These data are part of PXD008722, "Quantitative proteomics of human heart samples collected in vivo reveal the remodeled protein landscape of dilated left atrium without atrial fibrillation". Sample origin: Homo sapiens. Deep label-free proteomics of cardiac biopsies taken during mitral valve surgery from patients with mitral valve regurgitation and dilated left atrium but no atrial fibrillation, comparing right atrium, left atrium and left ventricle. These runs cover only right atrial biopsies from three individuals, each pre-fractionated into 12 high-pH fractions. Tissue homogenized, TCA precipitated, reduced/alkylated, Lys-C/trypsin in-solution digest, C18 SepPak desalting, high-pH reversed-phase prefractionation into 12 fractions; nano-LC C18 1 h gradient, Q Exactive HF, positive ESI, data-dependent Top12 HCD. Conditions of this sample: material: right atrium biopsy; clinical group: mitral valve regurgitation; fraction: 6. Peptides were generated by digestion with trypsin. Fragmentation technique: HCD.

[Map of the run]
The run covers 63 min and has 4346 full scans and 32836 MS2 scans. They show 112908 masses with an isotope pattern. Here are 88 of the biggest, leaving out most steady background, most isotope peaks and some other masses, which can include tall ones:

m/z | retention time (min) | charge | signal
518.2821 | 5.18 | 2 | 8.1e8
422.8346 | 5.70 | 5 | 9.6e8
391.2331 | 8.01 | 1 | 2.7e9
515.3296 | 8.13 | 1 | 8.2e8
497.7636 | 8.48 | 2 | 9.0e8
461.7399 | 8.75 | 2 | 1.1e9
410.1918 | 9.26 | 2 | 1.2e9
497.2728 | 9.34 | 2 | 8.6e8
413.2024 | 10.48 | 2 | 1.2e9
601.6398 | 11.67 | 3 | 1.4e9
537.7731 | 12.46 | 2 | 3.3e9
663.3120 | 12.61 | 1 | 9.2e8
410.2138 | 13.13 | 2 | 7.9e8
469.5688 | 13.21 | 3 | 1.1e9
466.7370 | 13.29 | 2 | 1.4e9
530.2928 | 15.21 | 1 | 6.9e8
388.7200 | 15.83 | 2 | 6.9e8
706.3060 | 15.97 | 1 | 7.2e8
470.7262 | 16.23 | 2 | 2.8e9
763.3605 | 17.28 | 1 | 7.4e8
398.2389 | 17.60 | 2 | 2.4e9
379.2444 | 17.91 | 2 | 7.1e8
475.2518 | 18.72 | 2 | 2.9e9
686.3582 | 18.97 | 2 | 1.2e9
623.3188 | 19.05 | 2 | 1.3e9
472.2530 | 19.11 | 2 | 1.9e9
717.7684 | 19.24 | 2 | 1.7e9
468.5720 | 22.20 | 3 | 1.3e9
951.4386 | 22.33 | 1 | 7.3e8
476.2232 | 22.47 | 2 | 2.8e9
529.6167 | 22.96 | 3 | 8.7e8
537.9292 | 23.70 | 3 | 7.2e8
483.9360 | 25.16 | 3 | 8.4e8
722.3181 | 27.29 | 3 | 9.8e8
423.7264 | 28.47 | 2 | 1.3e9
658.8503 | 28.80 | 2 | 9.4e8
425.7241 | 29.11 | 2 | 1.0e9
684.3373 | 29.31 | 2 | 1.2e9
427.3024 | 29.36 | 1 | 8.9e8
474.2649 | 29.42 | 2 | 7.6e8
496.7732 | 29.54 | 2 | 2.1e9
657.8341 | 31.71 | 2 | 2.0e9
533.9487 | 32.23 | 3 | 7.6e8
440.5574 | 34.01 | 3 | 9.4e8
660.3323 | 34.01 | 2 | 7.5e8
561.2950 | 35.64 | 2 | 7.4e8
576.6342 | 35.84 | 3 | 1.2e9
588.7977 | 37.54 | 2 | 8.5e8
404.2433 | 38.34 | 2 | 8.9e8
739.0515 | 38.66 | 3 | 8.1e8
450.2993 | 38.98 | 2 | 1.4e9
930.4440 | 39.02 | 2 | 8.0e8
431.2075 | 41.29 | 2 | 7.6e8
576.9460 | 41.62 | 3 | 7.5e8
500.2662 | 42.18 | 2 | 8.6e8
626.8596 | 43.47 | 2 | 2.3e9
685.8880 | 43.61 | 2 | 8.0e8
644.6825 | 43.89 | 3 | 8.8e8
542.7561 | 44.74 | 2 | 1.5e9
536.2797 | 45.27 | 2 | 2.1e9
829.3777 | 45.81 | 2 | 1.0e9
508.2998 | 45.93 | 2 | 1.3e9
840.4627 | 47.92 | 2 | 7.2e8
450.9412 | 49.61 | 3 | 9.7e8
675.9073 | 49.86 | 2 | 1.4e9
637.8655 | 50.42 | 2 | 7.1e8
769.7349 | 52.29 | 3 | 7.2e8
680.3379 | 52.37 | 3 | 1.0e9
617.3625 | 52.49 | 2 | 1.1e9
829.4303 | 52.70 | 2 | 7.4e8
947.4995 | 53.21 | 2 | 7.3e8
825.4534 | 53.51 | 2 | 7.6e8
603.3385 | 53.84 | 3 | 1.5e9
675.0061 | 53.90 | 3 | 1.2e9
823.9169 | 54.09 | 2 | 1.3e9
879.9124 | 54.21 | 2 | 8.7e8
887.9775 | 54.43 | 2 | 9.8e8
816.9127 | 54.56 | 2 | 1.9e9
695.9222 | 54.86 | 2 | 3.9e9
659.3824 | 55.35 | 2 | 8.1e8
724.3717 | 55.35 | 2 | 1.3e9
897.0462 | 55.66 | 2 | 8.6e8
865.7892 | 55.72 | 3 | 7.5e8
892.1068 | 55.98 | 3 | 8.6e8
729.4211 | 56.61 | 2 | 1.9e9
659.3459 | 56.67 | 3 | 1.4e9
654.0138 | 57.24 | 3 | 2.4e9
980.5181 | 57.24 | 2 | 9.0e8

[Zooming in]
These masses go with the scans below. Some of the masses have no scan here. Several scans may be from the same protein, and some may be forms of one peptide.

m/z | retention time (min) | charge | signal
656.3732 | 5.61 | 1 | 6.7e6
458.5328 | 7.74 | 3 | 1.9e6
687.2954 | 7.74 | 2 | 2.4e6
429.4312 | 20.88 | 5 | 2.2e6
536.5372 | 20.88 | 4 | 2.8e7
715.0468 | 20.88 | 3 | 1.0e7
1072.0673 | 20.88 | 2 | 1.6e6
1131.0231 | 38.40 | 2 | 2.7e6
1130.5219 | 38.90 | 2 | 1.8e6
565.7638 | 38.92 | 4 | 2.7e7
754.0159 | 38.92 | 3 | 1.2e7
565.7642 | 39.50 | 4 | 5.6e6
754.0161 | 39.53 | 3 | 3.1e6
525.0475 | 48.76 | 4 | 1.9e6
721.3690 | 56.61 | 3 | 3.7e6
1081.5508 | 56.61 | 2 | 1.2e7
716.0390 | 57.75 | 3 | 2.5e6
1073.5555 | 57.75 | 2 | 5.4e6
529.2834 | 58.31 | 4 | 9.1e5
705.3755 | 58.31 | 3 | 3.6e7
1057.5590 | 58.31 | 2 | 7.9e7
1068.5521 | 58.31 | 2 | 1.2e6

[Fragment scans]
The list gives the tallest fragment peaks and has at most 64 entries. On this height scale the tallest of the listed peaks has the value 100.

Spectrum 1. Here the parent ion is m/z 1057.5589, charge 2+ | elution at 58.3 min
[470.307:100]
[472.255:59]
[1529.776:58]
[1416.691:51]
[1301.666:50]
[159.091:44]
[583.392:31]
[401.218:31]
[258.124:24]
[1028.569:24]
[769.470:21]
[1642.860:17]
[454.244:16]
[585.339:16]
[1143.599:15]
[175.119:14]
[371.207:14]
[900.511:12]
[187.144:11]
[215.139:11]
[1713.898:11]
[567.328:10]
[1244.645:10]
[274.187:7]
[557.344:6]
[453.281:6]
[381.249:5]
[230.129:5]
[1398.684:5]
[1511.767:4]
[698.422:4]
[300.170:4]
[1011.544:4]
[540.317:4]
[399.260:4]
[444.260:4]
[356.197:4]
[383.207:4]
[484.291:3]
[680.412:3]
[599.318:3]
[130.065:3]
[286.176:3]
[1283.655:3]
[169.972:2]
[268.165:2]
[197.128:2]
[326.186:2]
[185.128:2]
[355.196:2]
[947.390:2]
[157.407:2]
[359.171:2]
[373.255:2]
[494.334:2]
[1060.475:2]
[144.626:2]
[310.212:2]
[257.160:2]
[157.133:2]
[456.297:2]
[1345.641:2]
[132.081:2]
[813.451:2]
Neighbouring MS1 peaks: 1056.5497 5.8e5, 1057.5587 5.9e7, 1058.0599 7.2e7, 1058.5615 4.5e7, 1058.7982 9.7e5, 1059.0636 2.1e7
Shortlist:
1. TLWAILDGTDQMWLPVVR (confident, 99%)
Matched peaks: 175.12 y1, 274.19 y2, 373.26 y3, 470.31 y4, 583.39 y5, 769.47 y6, 900.51 y7, 1028.57 y8, 1143.60 y9, 1244.65 y10, 1301.67 y11, 1416.69 y12, 1529.78 y13, 1642.86 y14, 1713.90 y15, 215.14 b2, 401.22 b3, 472.26 b4, 585.34 b5, 698.42 b6, 813.45 b7, 1345.64 b12, 257.16 y2-NH3, 453.28 y4-NH3, 1011.54 y8-NH3, 1283.66 y11-H2O, 1398.68 y12-H2O, 1511.77 y13-H2O, 197.13 b2-H2O, 383.21 b3-H2O, 454.24 b4-H2O, 567.33 b5-H2O, 680.41 b6-H2O, 187.14 a2, 444.26 a4, 557.34 a5, 157.13 int(AI-CO), 185.13 int(AI), 230.13 int(WA-CO), 258.12 int(WA), 300.17 int(LW), 310.21 int(LPV), 371.21 int(LWA), 484.29 int(LWAI), 159.09 imm(W)

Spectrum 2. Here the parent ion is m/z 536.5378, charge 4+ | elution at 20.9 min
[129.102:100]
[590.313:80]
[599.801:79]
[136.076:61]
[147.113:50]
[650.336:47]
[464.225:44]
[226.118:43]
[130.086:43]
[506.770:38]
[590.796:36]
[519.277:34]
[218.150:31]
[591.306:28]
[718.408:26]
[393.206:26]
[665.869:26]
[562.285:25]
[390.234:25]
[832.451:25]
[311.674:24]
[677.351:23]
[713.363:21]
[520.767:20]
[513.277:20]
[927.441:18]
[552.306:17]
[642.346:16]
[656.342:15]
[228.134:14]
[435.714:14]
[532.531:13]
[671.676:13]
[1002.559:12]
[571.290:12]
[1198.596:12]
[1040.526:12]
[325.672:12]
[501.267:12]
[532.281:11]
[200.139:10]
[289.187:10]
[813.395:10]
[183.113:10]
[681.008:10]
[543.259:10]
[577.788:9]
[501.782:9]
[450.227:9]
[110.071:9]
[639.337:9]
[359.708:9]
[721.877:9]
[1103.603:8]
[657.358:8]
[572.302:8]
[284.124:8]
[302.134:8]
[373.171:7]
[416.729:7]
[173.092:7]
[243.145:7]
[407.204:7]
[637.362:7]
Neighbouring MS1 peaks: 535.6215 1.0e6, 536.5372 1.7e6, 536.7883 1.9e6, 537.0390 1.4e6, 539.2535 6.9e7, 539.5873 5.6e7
Shortlist:
1. LNERHYGGLTGLNKAETAAK (confident, 99%)
Matched peaks: 147.11 y1, 218.15 y2, 289.19 y3, 390.23 y4, 519.28 y5, 590.31 y6, 718.41 y7, 359.71 y7(2+), 832.45 y8, 416.73 y8(2+), 1002.56 y10, 501.78 y10(2+), 1103.60 y11, 552.31 y11(2+), 637.36 y13(2+), 665.87 y14(2+), 639.34 y18(3+), 677.35 y19(3+), 228.13 b2, 513.28 b4, 650.34 b5, 325.67 b5(2+), 813.40 b6, 407.20 b6(2+), 435.71 b7(2+), 927.44 b8, 464.23 b8(2+), 1040.53 b9, 520.77 b9(2+), 571.29 b10(2+), 1198.60 b11, 599.80 b11(2+), 656.34 b12(2+), 713.36 b13(2+), 129.10 y1-H2O, 130.09 y1-NH3, 501.27 y5-H2O, 572.30 y6-H2O, 657.36 y14-NH3(2+), 562.29 b10-H2O(2+), 590.80 b11-H2O(2+), 200.14 a2, 532.28 precursor-NH3(4+), 173.09 int(TA), 243.15 int(NK), 284.12 int(AET-H2O), 302.13 int(AET), 373.17 int(AETA), 110.07 imm(H), 136.08 imm(Y), 532.53 precursor-NH3(4+)+i

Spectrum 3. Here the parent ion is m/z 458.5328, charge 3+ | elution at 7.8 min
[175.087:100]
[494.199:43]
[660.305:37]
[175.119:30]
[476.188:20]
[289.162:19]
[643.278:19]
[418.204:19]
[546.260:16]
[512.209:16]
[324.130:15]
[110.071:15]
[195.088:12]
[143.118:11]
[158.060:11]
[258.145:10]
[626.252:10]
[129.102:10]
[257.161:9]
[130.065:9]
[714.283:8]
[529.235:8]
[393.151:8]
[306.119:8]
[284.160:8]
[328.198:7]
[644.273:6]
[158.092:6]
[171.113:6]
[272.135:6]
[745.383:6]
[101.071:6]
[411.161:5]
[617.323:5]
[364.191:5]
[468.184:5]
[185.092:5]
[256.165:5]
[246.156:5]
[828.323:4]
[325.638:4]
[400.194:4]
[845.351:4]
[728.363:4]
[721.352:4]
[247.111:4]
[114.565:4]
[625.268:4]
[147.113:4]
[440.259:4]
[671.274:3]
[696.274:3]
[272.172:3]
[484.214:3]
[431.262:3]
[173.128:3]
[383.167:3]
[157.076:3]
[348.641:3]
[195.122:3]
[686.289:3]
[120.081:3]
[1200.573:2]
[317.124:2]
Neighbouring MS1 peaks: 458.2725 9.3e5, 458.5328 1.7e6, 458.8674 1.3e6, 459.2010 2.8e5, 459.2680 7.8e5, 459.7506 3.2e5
Shortlist:
1. HGESTW[Oxidation]NQENR (probable, 90%)
Matched peaks: 175.12 y1, 289.16 y2, 418.20 y3, 546.26 y4, 660.31 y5, 195.09 b2, 324.13 b3, 411.16 b4, 512.21 b5, 714.28 b6, 828.32 b7, 158.09 y1-NH3, 272.14 y2-NH3, 400.19 y3-H2O, 529.24 y4-NH3, 643.28 y5-NH3, 845.35 y6-NH3, 306.12 b3-H2O, 393.15 b4-H2O, 494.20 b5-H2O, 696.27 b6-H2O, 348.64 b6-H2O(2+), 383.17 a4, 484.21 a5, 686.29 a6, 317.12 int(W[Oxidation]N), 101.07 imm(Q), 110.07 imm(H)

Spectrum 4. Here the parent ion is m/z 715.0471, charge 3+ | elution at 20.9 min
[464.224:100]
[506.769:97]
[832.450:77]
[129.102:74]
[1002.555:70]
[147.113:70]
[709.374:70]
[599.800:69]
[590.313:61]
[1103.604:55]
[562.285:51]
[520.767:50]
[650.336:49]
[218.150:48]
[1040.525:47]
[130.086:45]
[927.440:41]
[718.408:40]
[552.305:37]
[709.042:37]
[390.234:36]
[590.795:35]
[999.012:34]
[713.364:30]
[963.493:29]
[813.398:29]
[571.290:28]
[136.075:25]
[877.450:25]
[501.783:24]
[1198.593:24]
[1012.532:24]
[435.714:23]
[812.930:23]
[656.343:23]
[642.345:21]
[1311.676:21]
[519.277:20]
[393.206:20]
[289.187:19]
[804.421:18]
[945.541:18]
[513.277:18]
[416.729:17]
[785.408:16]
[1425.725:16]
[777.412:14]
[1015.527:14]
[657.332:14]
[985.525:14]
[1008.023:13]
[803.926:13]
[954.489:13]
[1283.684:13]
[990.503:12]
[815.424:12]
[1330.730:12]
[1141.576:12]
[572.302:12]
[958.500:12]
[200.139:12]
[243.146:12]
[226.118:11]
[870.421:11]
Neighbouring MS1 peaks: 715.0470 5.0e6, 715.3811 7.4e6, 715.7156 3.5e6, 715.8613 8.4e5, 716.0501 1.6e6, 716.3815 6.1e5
Same neutral mass as scan 2, at another charge and at about the same time. The peaks in common include that scan's y6, y7, y8, y8(2+), y10, y10(2+), y11 and y11(2+).
Shortlist:
1. LNERHYGGLTGLNKAETAAK (confident, 99%)
Matched peaks: 147.11 y1, 218.15 y2, 289.19 y3, 390.23 y4, 519.28 y5, 590.31 y6, 718.41 y7, 832.45 y8, 416.73 y8(2+), 945.54 y9, 1002.56 y10, 501.78 y10(2+), 1103.60 y11, 552.31 y11(2+), 1330.73 y14, 958.50 y18(2+), 1015.53 y19(2+), 513.28 b4, 650.34 b5, 813.40 b6, 870.42 b7, 435.71 b7(2+), 927.44 b8, 464.22 b8(2+), 1040.53 b9, 520.77 b9(2+), 1141.58 b10, 571.29 b10(2+), 1198.59 b11, 599.80 b11(2+), 1311.68 b12, 656.34 b12(2+), 1425.73 b13, 713.36 b13(2+), 777.41 b14(2+), 812.93 b15(2+), 877.45 b16(2+), 963.49 b18(2+), 999.01 b19(2+), 129.10 y1-H2O, 130.09 y1-NH3, 572.30 y6-H2O, 815.42 y8-NH3, 985.53 y10-NH3, 562.29 b10-H2O(2+), 590.80 b11-H2O(2+), 803.93 b15-H2O(2+), 804.42 b15-NH3(2+), 954.49 b18-H2O(2+), 990.50 b19-NH3(2+), 200.14 a2, 785.41 a6, 1012.53 a9, 1283.68 a12, 709.04 precursor-H2O(3+), 709.37 precursor-NH3(3+), 243.15 int(NK), 136.08 imm(Y)

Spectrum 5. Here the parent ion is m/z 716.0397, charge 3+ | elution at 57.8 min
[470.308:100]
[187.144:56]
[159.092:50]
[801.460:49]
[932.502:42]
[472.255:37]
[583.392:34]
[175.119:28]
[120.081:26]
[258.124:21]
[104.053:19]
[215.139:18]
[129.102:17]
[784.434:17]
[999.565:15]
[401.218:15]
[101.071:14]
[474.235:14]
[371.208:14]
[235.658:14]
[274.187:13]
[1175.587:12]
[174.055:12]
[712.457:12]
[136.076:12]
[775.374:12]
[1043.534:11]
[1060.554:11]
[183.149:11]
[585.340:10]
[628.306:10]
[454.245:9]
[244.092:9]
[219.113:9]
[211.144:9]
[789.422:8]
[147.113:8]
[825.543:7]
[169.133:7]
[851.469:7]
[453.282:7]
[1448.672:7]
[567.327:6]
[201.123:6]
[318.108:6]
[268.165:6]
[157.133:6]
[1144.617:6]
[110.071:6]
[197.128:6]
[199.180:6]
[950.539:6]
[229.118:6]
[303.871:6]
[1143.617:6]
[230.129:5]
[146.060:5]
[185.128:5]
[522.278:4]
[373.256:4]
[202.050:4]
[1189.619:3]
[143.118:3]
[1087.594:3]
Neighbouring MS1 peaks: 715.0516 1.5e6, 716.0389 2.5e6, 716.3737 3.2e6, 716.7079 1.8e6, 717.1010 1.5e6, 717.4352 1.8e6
Relative to scan 1, the neutral mass is about 31.99 Da heavier. Shared peaks include scan 1's b3, b4, b5, y1, y2, y3, y4 and y5. Moved by the same mass: that scan's y6 to 801.46, y7 to 932.50, y8 to 1060.55, y9 to 1175.59, y12 to 1448.67.
Shortlist:
1. TLWAILDGTDQMW[Dioxidation]LPVVR (probable, 90%)
Matched peaks: 175.12 y1, 274.19 y2, 373.26 y3, 470.31 y4, 235.66 y4(2+), 583.39 y5, 801.46 y6, 932.50 y7, 1060.55 y8, 1175.59 y9, 1448.67 y12, 215.14 b2, 401.22 b3, 472.26 b4, 585.34 b5, 453.28 y4-NH3, 784.43 y6-NH3, 1043.53 y8-NH3, 197.13 b2-H2O, 454.25 b4-H2O, 567.33 b5-H2O, 187.14 a2, 157.13 int(AI-CO), 183.15 int(LP-CO), 185.13 int(AI), 201.12 int(LD-CO), 211.14 int(LP), 229.12 int(LD), 230.13 int(WA-CO), 244.09 int(DQ), 258.12 int(WA), 371.21 int(LWA), 101.07 imm(Q), 104.05 imm(M), 159.09 imm(W)

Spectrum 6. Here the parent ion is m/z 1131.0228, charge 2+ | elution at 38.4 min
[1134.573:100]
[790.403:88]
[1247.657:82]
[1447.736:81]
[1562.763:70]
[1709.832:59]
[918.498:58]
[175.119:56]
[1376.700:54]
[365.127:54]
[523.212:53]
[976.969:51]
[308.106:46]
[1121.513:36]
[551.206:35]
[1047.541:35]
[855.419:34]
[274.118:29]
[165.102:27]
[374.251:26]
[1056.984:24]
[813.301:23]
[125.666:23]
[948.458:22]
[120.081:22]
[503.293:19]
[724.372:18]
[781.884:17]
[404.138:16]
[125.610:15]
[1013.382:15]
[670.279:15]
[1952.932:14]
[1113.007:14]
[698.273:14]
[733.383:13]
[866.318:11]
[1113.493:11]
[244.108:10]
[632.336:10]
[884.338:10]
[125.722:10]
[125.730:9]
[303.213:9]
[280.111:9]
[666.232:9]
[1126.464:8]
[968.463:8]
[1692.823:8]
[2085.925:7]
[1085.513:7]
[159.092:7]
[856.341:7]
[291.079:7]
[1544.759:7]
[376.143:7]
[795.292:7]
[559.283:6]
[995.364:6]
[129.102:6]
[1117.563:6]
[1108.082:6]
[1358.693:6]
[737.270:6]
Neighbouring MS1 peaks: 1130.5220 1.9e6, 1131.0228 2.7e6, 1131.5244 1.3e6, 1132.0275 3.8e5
Shortlist:
1. FC[Carbamidomethyl]GWFDAELSEKGTEEAKR with an M+1 precursor (confident, 99%)
Matched peaks: 175.12 y1, 303.21 y2, 374.25 y3, 503.29 y4, 632.34 y5, 733.38 y6, 790.40 y7, 918.50 y8, 1047.54 y9, 1134.57 y10, 1247.66 y11, 1376.70 y12, 1447.74 y13, 724.37 y13(2+), 1562.76 y14, 781.88 y14(2+), 1709.83 y15, 855.42 y15(2+), 948.46 y16(2+), 1952.93 y17, 976.97 y17(2+), 1056.98 y18(2+), 308.11 b2, 365.13 b3, 551.21 b4, 698.27 b5, 813.30 b6, 884.34 b7, 1013.38 b8, 1126.46 b9, 2085.93 b18, 559.28 y10-NH3(2+), 1358.69 y12-H2O, 1544.76 y14-H2O, 968.46 y17-NH3(2+), 795.29 b6-H2O, 995.36 b8-H2O, 280.11 a2, 523.21 a4, 670.28 a5, 856.34 a7, 1121.51 precursor-H2O(2+), 244.11 int(GW), 404.14 int(C[Carbamidomethyl]GW), 120.08 imm(F), 159.09 imm(W)

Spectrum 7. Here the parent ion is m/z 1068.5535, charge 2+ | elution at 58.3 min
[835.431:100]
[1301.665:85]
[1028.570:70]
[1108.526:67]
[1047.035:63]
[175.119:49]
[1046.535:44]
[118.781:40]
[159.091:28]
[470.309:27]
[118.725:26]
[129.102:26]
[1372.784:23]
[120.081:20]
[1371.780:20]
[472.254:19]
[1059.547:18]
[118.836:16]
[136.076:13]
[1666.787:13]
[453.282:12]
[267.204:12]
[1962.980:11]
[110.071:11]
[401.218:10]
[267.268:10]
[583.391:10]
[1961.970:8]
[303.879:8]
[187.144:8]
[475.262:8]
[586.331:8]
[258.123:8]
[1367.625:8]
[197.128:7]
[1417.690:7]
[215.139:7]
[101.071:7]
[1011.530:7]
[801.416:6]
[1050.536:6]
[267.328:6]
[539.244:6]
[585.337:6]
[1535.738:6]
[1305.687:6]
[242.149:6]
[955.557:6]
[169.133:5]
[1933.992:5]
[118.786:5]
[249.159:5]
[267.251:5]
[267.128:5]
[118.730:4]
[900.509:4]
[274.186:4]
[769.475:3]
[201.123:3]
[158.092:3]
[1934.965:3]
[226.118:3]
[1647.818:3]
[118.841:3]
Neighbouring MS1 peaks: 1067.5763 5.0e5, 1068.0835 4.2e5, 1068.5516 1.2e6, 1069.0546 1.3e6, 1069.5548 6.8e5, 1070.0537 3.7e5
Compared with scan 1, this peptide measures about 21.99 Da heavier. The peaks in common include scan 1's y1, y2, y4, y5, y6, y7, y8 and y11. Moved by the same mass: scan 1's b7 to 835.43, b12 to 1367.63.
Shortlist:
1. TLWAILDGTDQMWLPVVR + a sodium ion in place of a proton (+21.982 Da) (site open) (probable, 90%)
Matched peaks: 175.12 y1, 274.19 y2, 470.31 y4, 583.39 y5, 769.48 y6, 900.51 y7, 1028.57 y8, 1301.67 y11, 215.14 b2, 401.22 b3, 472.25 b4, 585.34 b5, 835.43 b7, 1108.53 b10, 1367.63 b12, 1666.79 b14, 1961.97 b17, 158.09 y1-NH3, 453.28 y4-NH3, 1647.82 y14-NH3, 197.13 b2-H2O, 187.14 a2, 1933.99 a17, 1059.55 precursor-H2O(2+), 258.12 int(WA), 101.07 imm(Q), 159.09 imm(W), 1962.98 b17+i

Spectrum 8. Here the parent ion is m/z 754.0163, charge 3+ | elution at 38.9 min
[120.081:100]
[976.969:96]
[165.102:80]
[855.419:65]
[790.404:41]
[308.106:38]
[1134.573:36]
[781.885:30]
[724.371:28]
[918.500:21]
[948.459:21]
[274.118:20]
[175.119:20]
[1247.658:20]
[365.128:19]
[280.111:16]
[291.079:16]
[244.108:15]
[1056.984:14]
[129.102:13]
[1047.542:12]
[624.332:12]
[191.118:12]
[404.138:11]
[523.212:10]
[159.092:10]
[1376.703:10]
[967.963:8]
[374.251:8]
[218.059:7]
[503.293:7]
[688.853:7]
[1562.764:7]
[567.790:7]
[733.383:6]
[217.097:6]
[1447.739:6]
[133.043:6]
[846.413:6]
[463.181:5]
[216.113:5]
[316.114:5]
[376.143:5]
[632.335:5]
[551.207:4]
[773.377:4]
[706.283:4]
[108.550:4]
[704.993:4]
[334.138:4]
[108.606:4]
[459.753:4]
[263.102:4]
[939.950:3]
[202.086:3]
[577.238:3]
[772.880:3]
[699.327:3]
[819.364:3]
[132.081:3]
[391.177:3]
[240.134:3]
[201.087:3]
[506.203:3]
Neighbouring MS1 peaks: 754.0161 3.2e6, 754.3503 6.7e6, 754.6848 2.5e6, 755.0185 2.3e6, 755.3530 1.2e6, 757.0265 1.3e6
Shortlist:
1. FC[Carbamidomethyl]GWFDAELSEKGTEEAKR (confident, 99%)
Matched peaks: 175.12 y1, 374.25 y3, 503.29 y4, 632.34 y5, 733.38 y6, 790.40 y7, 918.50 y8, 459.75 y8(2+), 1047.54 y9, 1134.57 y10, 567.79 y10(2+), 1247.66 y11, 624.33 y11(2+), 1376.70 y12, 688.85 y12(2+), 1447.74 y13, 724.37 y13(2+), 1562.76 y14, 781.89 y14(2+), 855.42 y15(2+), 948.46 y16(2+), 976.97 y17(2+), 1056.98 y18(2+), 704.99 y18(3+), 308.11 b2, 365.13 b3, 551.21 b4, 773.38 y7-NH3, 772.88 y14-H2O(2+), 846.41 y15-H2O(2+), 939.95 y16-NH3(2+), 967.96 y17-H2O(2+), 280.11 a2, 523.21 a4, 201.09 int(AE), 216.11 int(GW-CO), 218.06 int(C[Carbamidomethyl]G), 244.11 int(GW), 263.10 int(FD), 316.11 int(DAE), 334.14 int(FDA), 391.18 int(GWF), 404.14 int(C[Carbamidomethyl]GW), 463.18 int(FDAE), 506.20 int(GWFD), 120.08 imm(F), 133.04 imm(C(cam)), 159.09 imm(W)

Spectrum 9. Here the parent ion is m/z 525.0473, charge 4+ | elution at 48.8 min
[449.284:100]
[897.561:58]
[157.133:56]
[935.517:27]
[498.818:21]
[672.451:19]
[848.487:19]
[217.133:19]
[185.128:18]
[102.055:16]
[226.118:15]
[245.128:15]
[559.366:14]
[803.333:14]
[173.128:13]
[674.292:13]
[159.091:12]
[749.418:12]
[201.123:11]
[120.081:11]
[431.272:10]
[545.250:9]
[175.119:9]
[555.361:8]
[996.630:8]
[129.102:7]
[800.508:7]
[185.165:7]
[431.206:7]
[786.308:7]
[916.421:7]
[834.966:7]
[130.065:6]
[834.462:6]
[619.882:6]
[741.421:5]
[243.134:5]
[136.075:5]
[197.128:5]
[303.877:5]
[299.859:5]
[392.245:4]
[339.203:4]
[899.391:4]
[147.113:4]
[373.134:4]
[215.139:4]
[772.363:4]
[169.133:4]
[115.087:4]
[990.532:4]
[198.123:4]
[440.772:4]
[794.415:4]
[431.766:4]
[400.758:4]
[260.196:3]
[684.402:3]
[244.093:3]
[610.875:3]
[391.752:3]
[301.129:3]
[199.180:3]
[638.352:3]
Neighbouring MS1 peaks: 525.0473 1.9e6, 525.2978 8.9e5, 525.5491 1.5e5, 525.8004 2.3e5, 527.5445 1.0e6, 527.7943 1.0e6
Shortlist:
1. ALPFWNEEIVPQIKAGKR with an M+1 precursor (confident, 99%)
Matched peaks: 175.12 y1, 431.27 y4, 559.37 y5, 672.45 y6, 800.51 y7, 400.76 y7(2+), 897.56 y8, 449.28 y8(2+), 299.86 y8(3+), 996.63 y9, 498.82 y9(2+), 555.36 y10(2+), 619.88 y11(2+), 684.40 y12(2+), 741.42 y13(2+), 834.46 y14(2+), 185.13 b2, 392.25 y7-NH3(2+), 440.77 y8-NH3(2+), 610.88 y11-H2O(2+), 157.13 a2, 169.13 int(VP-CO), 197.13 int(VP), 198.12 int(PQ-CO), 215.14 int(EI-CO), 217.13 int(PF-CO), 226.12 int(PQ), 243.13 int(EI), 244.09 int(NE), 245.13 int(PF), 301.13 int(WN), 339.20 int(PQI), 373.13 int(NEE), 431.21 int(PFW), 545.25 int(PFWN), 674.29 int(PFWNE), 803.33 int(PFWNEE), 102.06 imm(E), 120.08 imm(F), 159.09 imm(W), 834.97 y14(2+)+i

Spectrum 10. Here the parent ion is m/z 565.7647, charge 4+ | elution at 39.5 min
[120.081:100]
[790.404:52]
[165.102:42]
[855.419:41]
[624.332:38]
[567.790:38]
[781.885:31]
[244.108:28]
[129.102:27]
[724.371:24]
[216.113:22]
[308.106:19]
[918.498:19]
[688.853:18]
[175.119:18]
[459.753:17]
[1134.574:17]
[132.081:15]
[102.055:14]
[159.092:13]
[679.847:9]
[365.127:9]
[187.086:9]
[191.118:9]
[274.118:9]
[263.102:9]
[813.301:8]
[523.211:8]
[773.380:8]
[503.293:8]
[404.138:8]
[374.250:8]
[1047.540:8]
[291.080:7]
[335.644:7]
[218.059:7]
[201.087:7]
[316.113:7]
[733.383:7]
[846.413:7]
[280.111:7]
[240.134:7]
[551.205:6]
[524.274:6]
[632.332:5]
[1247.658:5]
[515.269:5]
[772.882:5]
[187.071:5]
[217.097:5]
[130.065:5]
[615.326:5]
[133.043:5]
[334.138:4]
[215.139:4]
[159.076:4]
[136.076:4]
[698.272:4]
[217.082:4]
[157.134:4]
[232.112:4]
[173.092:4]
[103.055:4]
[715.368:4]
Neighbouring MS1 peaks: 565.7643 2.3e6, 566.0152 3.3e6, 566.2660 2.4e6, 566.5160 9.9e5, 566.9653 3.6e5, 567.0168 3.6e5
The same neutral mass as scan 8, at another charge. Shared peaks include that scan's y10, y10(2+), y11, y11(2+), y12(2+), y13(2+), y14(2+) and y15(2+).
Shortlist:
1. FC[Carbamidomethyl]GWFDAELSEKGTEEAKR (confident, 99%)
Matched peaks: 175.12 y1, 374.25 y3, 503.29 y4, 632.33 y5, 733.38 y6, 790.40 y7, 918.50 y8, 459.75 y8(2+), 1047.54 y9, 524.27 y9(2+), 1134.57 y10, 567.79 y10(2+), 1247.66 y11, 624.33 y11(2+), 688.85 y12(2+), 724.37 y13(2+), 781.89 y14(2+), 855.42 y15(2+), 308.11 b2, 365.13 b3, 551.21 b4, 698.27 b5, 813.30 b6, 715.37 y6-H2O, 773.38 y7-NH3, 515.27 y9-H2O(2+), 615.33 y11-H2O(2+), 679.85 y12-H2O(2+), 772.88 y14-H2O(2+), 846.41 y15-H2O(2+), 280.11 a2, 523.21 a4, 159.08 int(GT), 173.09 int(AE-CO), 187.07 int(DA), 201.09 int(AE), 216.11 int(GW-CO), 217.08 int(SE), 218.06 int(C[Carbamidomethyl]G), 244.11 int(GW), 263.10 int(FD), 316.11 int(DAE), 334.14 int(FDA), 404.14 int(C[Carbamidomethyl]GW), 102.06 imm(E), 120.08 imm(F), 133.04 imm(C(cam)), 159.09 imm(W)

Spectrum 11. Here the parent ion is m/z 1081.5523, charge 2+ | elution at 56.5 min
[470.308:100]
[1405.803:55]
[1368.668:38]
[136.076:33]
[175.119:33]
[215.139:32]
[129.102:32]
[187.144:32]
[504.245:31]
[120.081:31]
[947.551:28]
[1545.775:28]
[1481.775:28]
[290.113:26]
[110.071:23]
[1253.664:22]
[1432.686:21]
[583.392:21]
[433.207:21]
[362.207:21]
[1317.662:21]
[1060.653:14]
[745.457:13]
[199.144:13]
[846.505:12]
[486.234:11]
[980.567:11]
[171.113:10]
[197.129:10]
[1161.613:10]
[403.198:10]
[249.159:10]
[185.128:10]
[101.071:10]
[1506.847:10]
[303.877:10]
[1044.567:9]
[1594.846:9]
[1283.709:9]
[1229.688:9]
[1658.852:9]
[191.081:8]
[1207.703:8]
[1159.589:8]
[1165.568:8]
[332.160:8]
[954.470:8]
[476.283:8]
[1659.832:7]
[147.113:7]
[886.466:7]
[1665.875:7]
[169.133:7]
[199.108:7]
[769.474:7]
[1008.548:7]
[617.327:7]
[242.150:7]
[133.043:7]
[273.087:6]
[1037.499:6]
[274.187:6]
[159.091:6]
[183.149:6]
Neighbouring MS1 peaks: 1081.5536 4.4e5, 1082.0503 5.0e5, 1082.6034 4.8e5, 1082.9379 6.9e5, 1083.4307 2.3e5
Relative to scan 5, the neutral mass is about 15.99 Da heavier. Shared peaks include scan 5's b2, y1, y2, y4 and y5.
Shortlist:
1. TLW[Dioxidation]AILDGTDQM[Oxidation]WLPVVR (probable, 90%)
Matched peaks: 175.12 y1, 274.19 y2, 470.31 y4, 583.39 y5, 769.47 y6, 1044.57 y8, 1159.59 y9, 1317.66 y11, 1432.69 y12, 1545.78 y13, 1658.85 y14, 215.14 b2, 433.21 b3, 504.25 b4, 617.33 b5, 980.57 y8-CH4SO, 1253.66 y11-CH4SO, 1481.78 y13-CH4SO, 197.13 b2-H2O, 486.23 b4-H2O, 187.14 a2, 403.20 int(LW[Dioxidation]A), 101.07 imm(Q), 159.09 imm(W)

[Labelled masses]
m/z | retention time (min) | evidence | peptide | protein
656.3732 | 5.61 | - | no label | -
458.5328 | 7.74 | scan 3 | HGESTW[Oxidation]NQENR | PGAM2
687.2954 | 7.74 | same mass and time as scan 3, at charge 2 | HGESTW[Oxidation]NQENR | PGAM2
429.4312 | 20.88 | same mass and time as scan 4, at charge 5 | LNERHYGGLTGLNKAETAAK | PGAM2 (or a close relative)
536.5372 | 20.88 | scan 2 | LNERHYGGLTGLNKAETAAK | PGAM2 (or a close relative)
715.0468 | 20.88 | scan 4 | LNERHYGGLTGLNKAETAAK | PGAM2 (or a close relative)
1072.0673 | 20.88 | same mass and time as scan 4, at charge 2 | LNERHYGGLTGLNKAETAAK | PGAM2 (or a close relative)
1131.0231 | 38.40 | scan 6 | FC[Carbamidomethyl]GWFDAELSEKGTEEAKR with an M+1 precursor | PGAM2
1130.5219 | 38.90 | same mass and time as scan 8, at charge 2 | FC[Carbamidomethyl]GWFDAELSEKGTEEAKR | PGAM2
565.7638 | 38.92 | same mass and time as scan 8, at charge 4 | FC[Carbamidomethyl]GWFDAELSEKGTEEAKR | PGAM2
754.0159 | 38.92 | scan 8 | FC[Carbamidomethyl]GWFDAELSEKGTEEAKR | PGAM2
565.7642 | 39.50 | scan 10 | FC[Carbamidomethyl]GWFDAELSEKGTEEAKR | PGAM2
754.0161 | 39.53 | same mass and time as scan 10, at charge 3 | FC[Carbamidomethyl]GWFDAELSEKGTEEAKR | PGAM2
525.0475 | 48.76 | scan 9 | ALPFWNEEIVPQIKAGKR with an M+1 precursor | PGAM2
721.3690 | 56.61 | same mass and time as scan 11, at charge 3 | TLW[Dioxidation]AILDGTDQM[Oxidation]WLPVVR | PGAM2
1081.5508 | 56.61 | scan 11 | TLW[Dioxidation]AILDGTDQM[Oxidation]WLPVVR | PGAM2
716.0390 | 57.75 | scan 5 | TLWAILDGTDQMW[Dioxidation]LPVVR | PGAM2
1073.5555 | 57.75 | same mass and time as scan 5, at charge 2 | TLWAILDGTDQMW[Dioxidation]LPVVR | PGAM2
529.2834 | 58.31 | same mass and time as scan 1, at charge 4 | TLWAILDGTDQMWLPVVR | PGAM2
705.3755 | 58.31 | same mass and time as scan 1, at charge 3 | TLWAILDGTDQMWLPVVR | PGAM2
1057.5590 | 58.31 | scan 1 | TLWAILDGTDQMWLPVVR | PGAM2
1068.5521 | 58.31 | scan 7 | TLWAILDGTDQMWLPVVR + a sodium ion in place of a proton (+21.982 Da) (site open) | PGAM2

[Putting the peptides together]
- Scans 1, 2, 3, 4, 5, 6, 7, 8, 9, 10 and 11: 5 peptides of Phosphoglycerate mutase 2 (PGAM2, P15259). These scans cover residues 11-40, 66-83, 87-106 and 163-180 of its 253 residues. 1 of the peptides could also come from a close relative.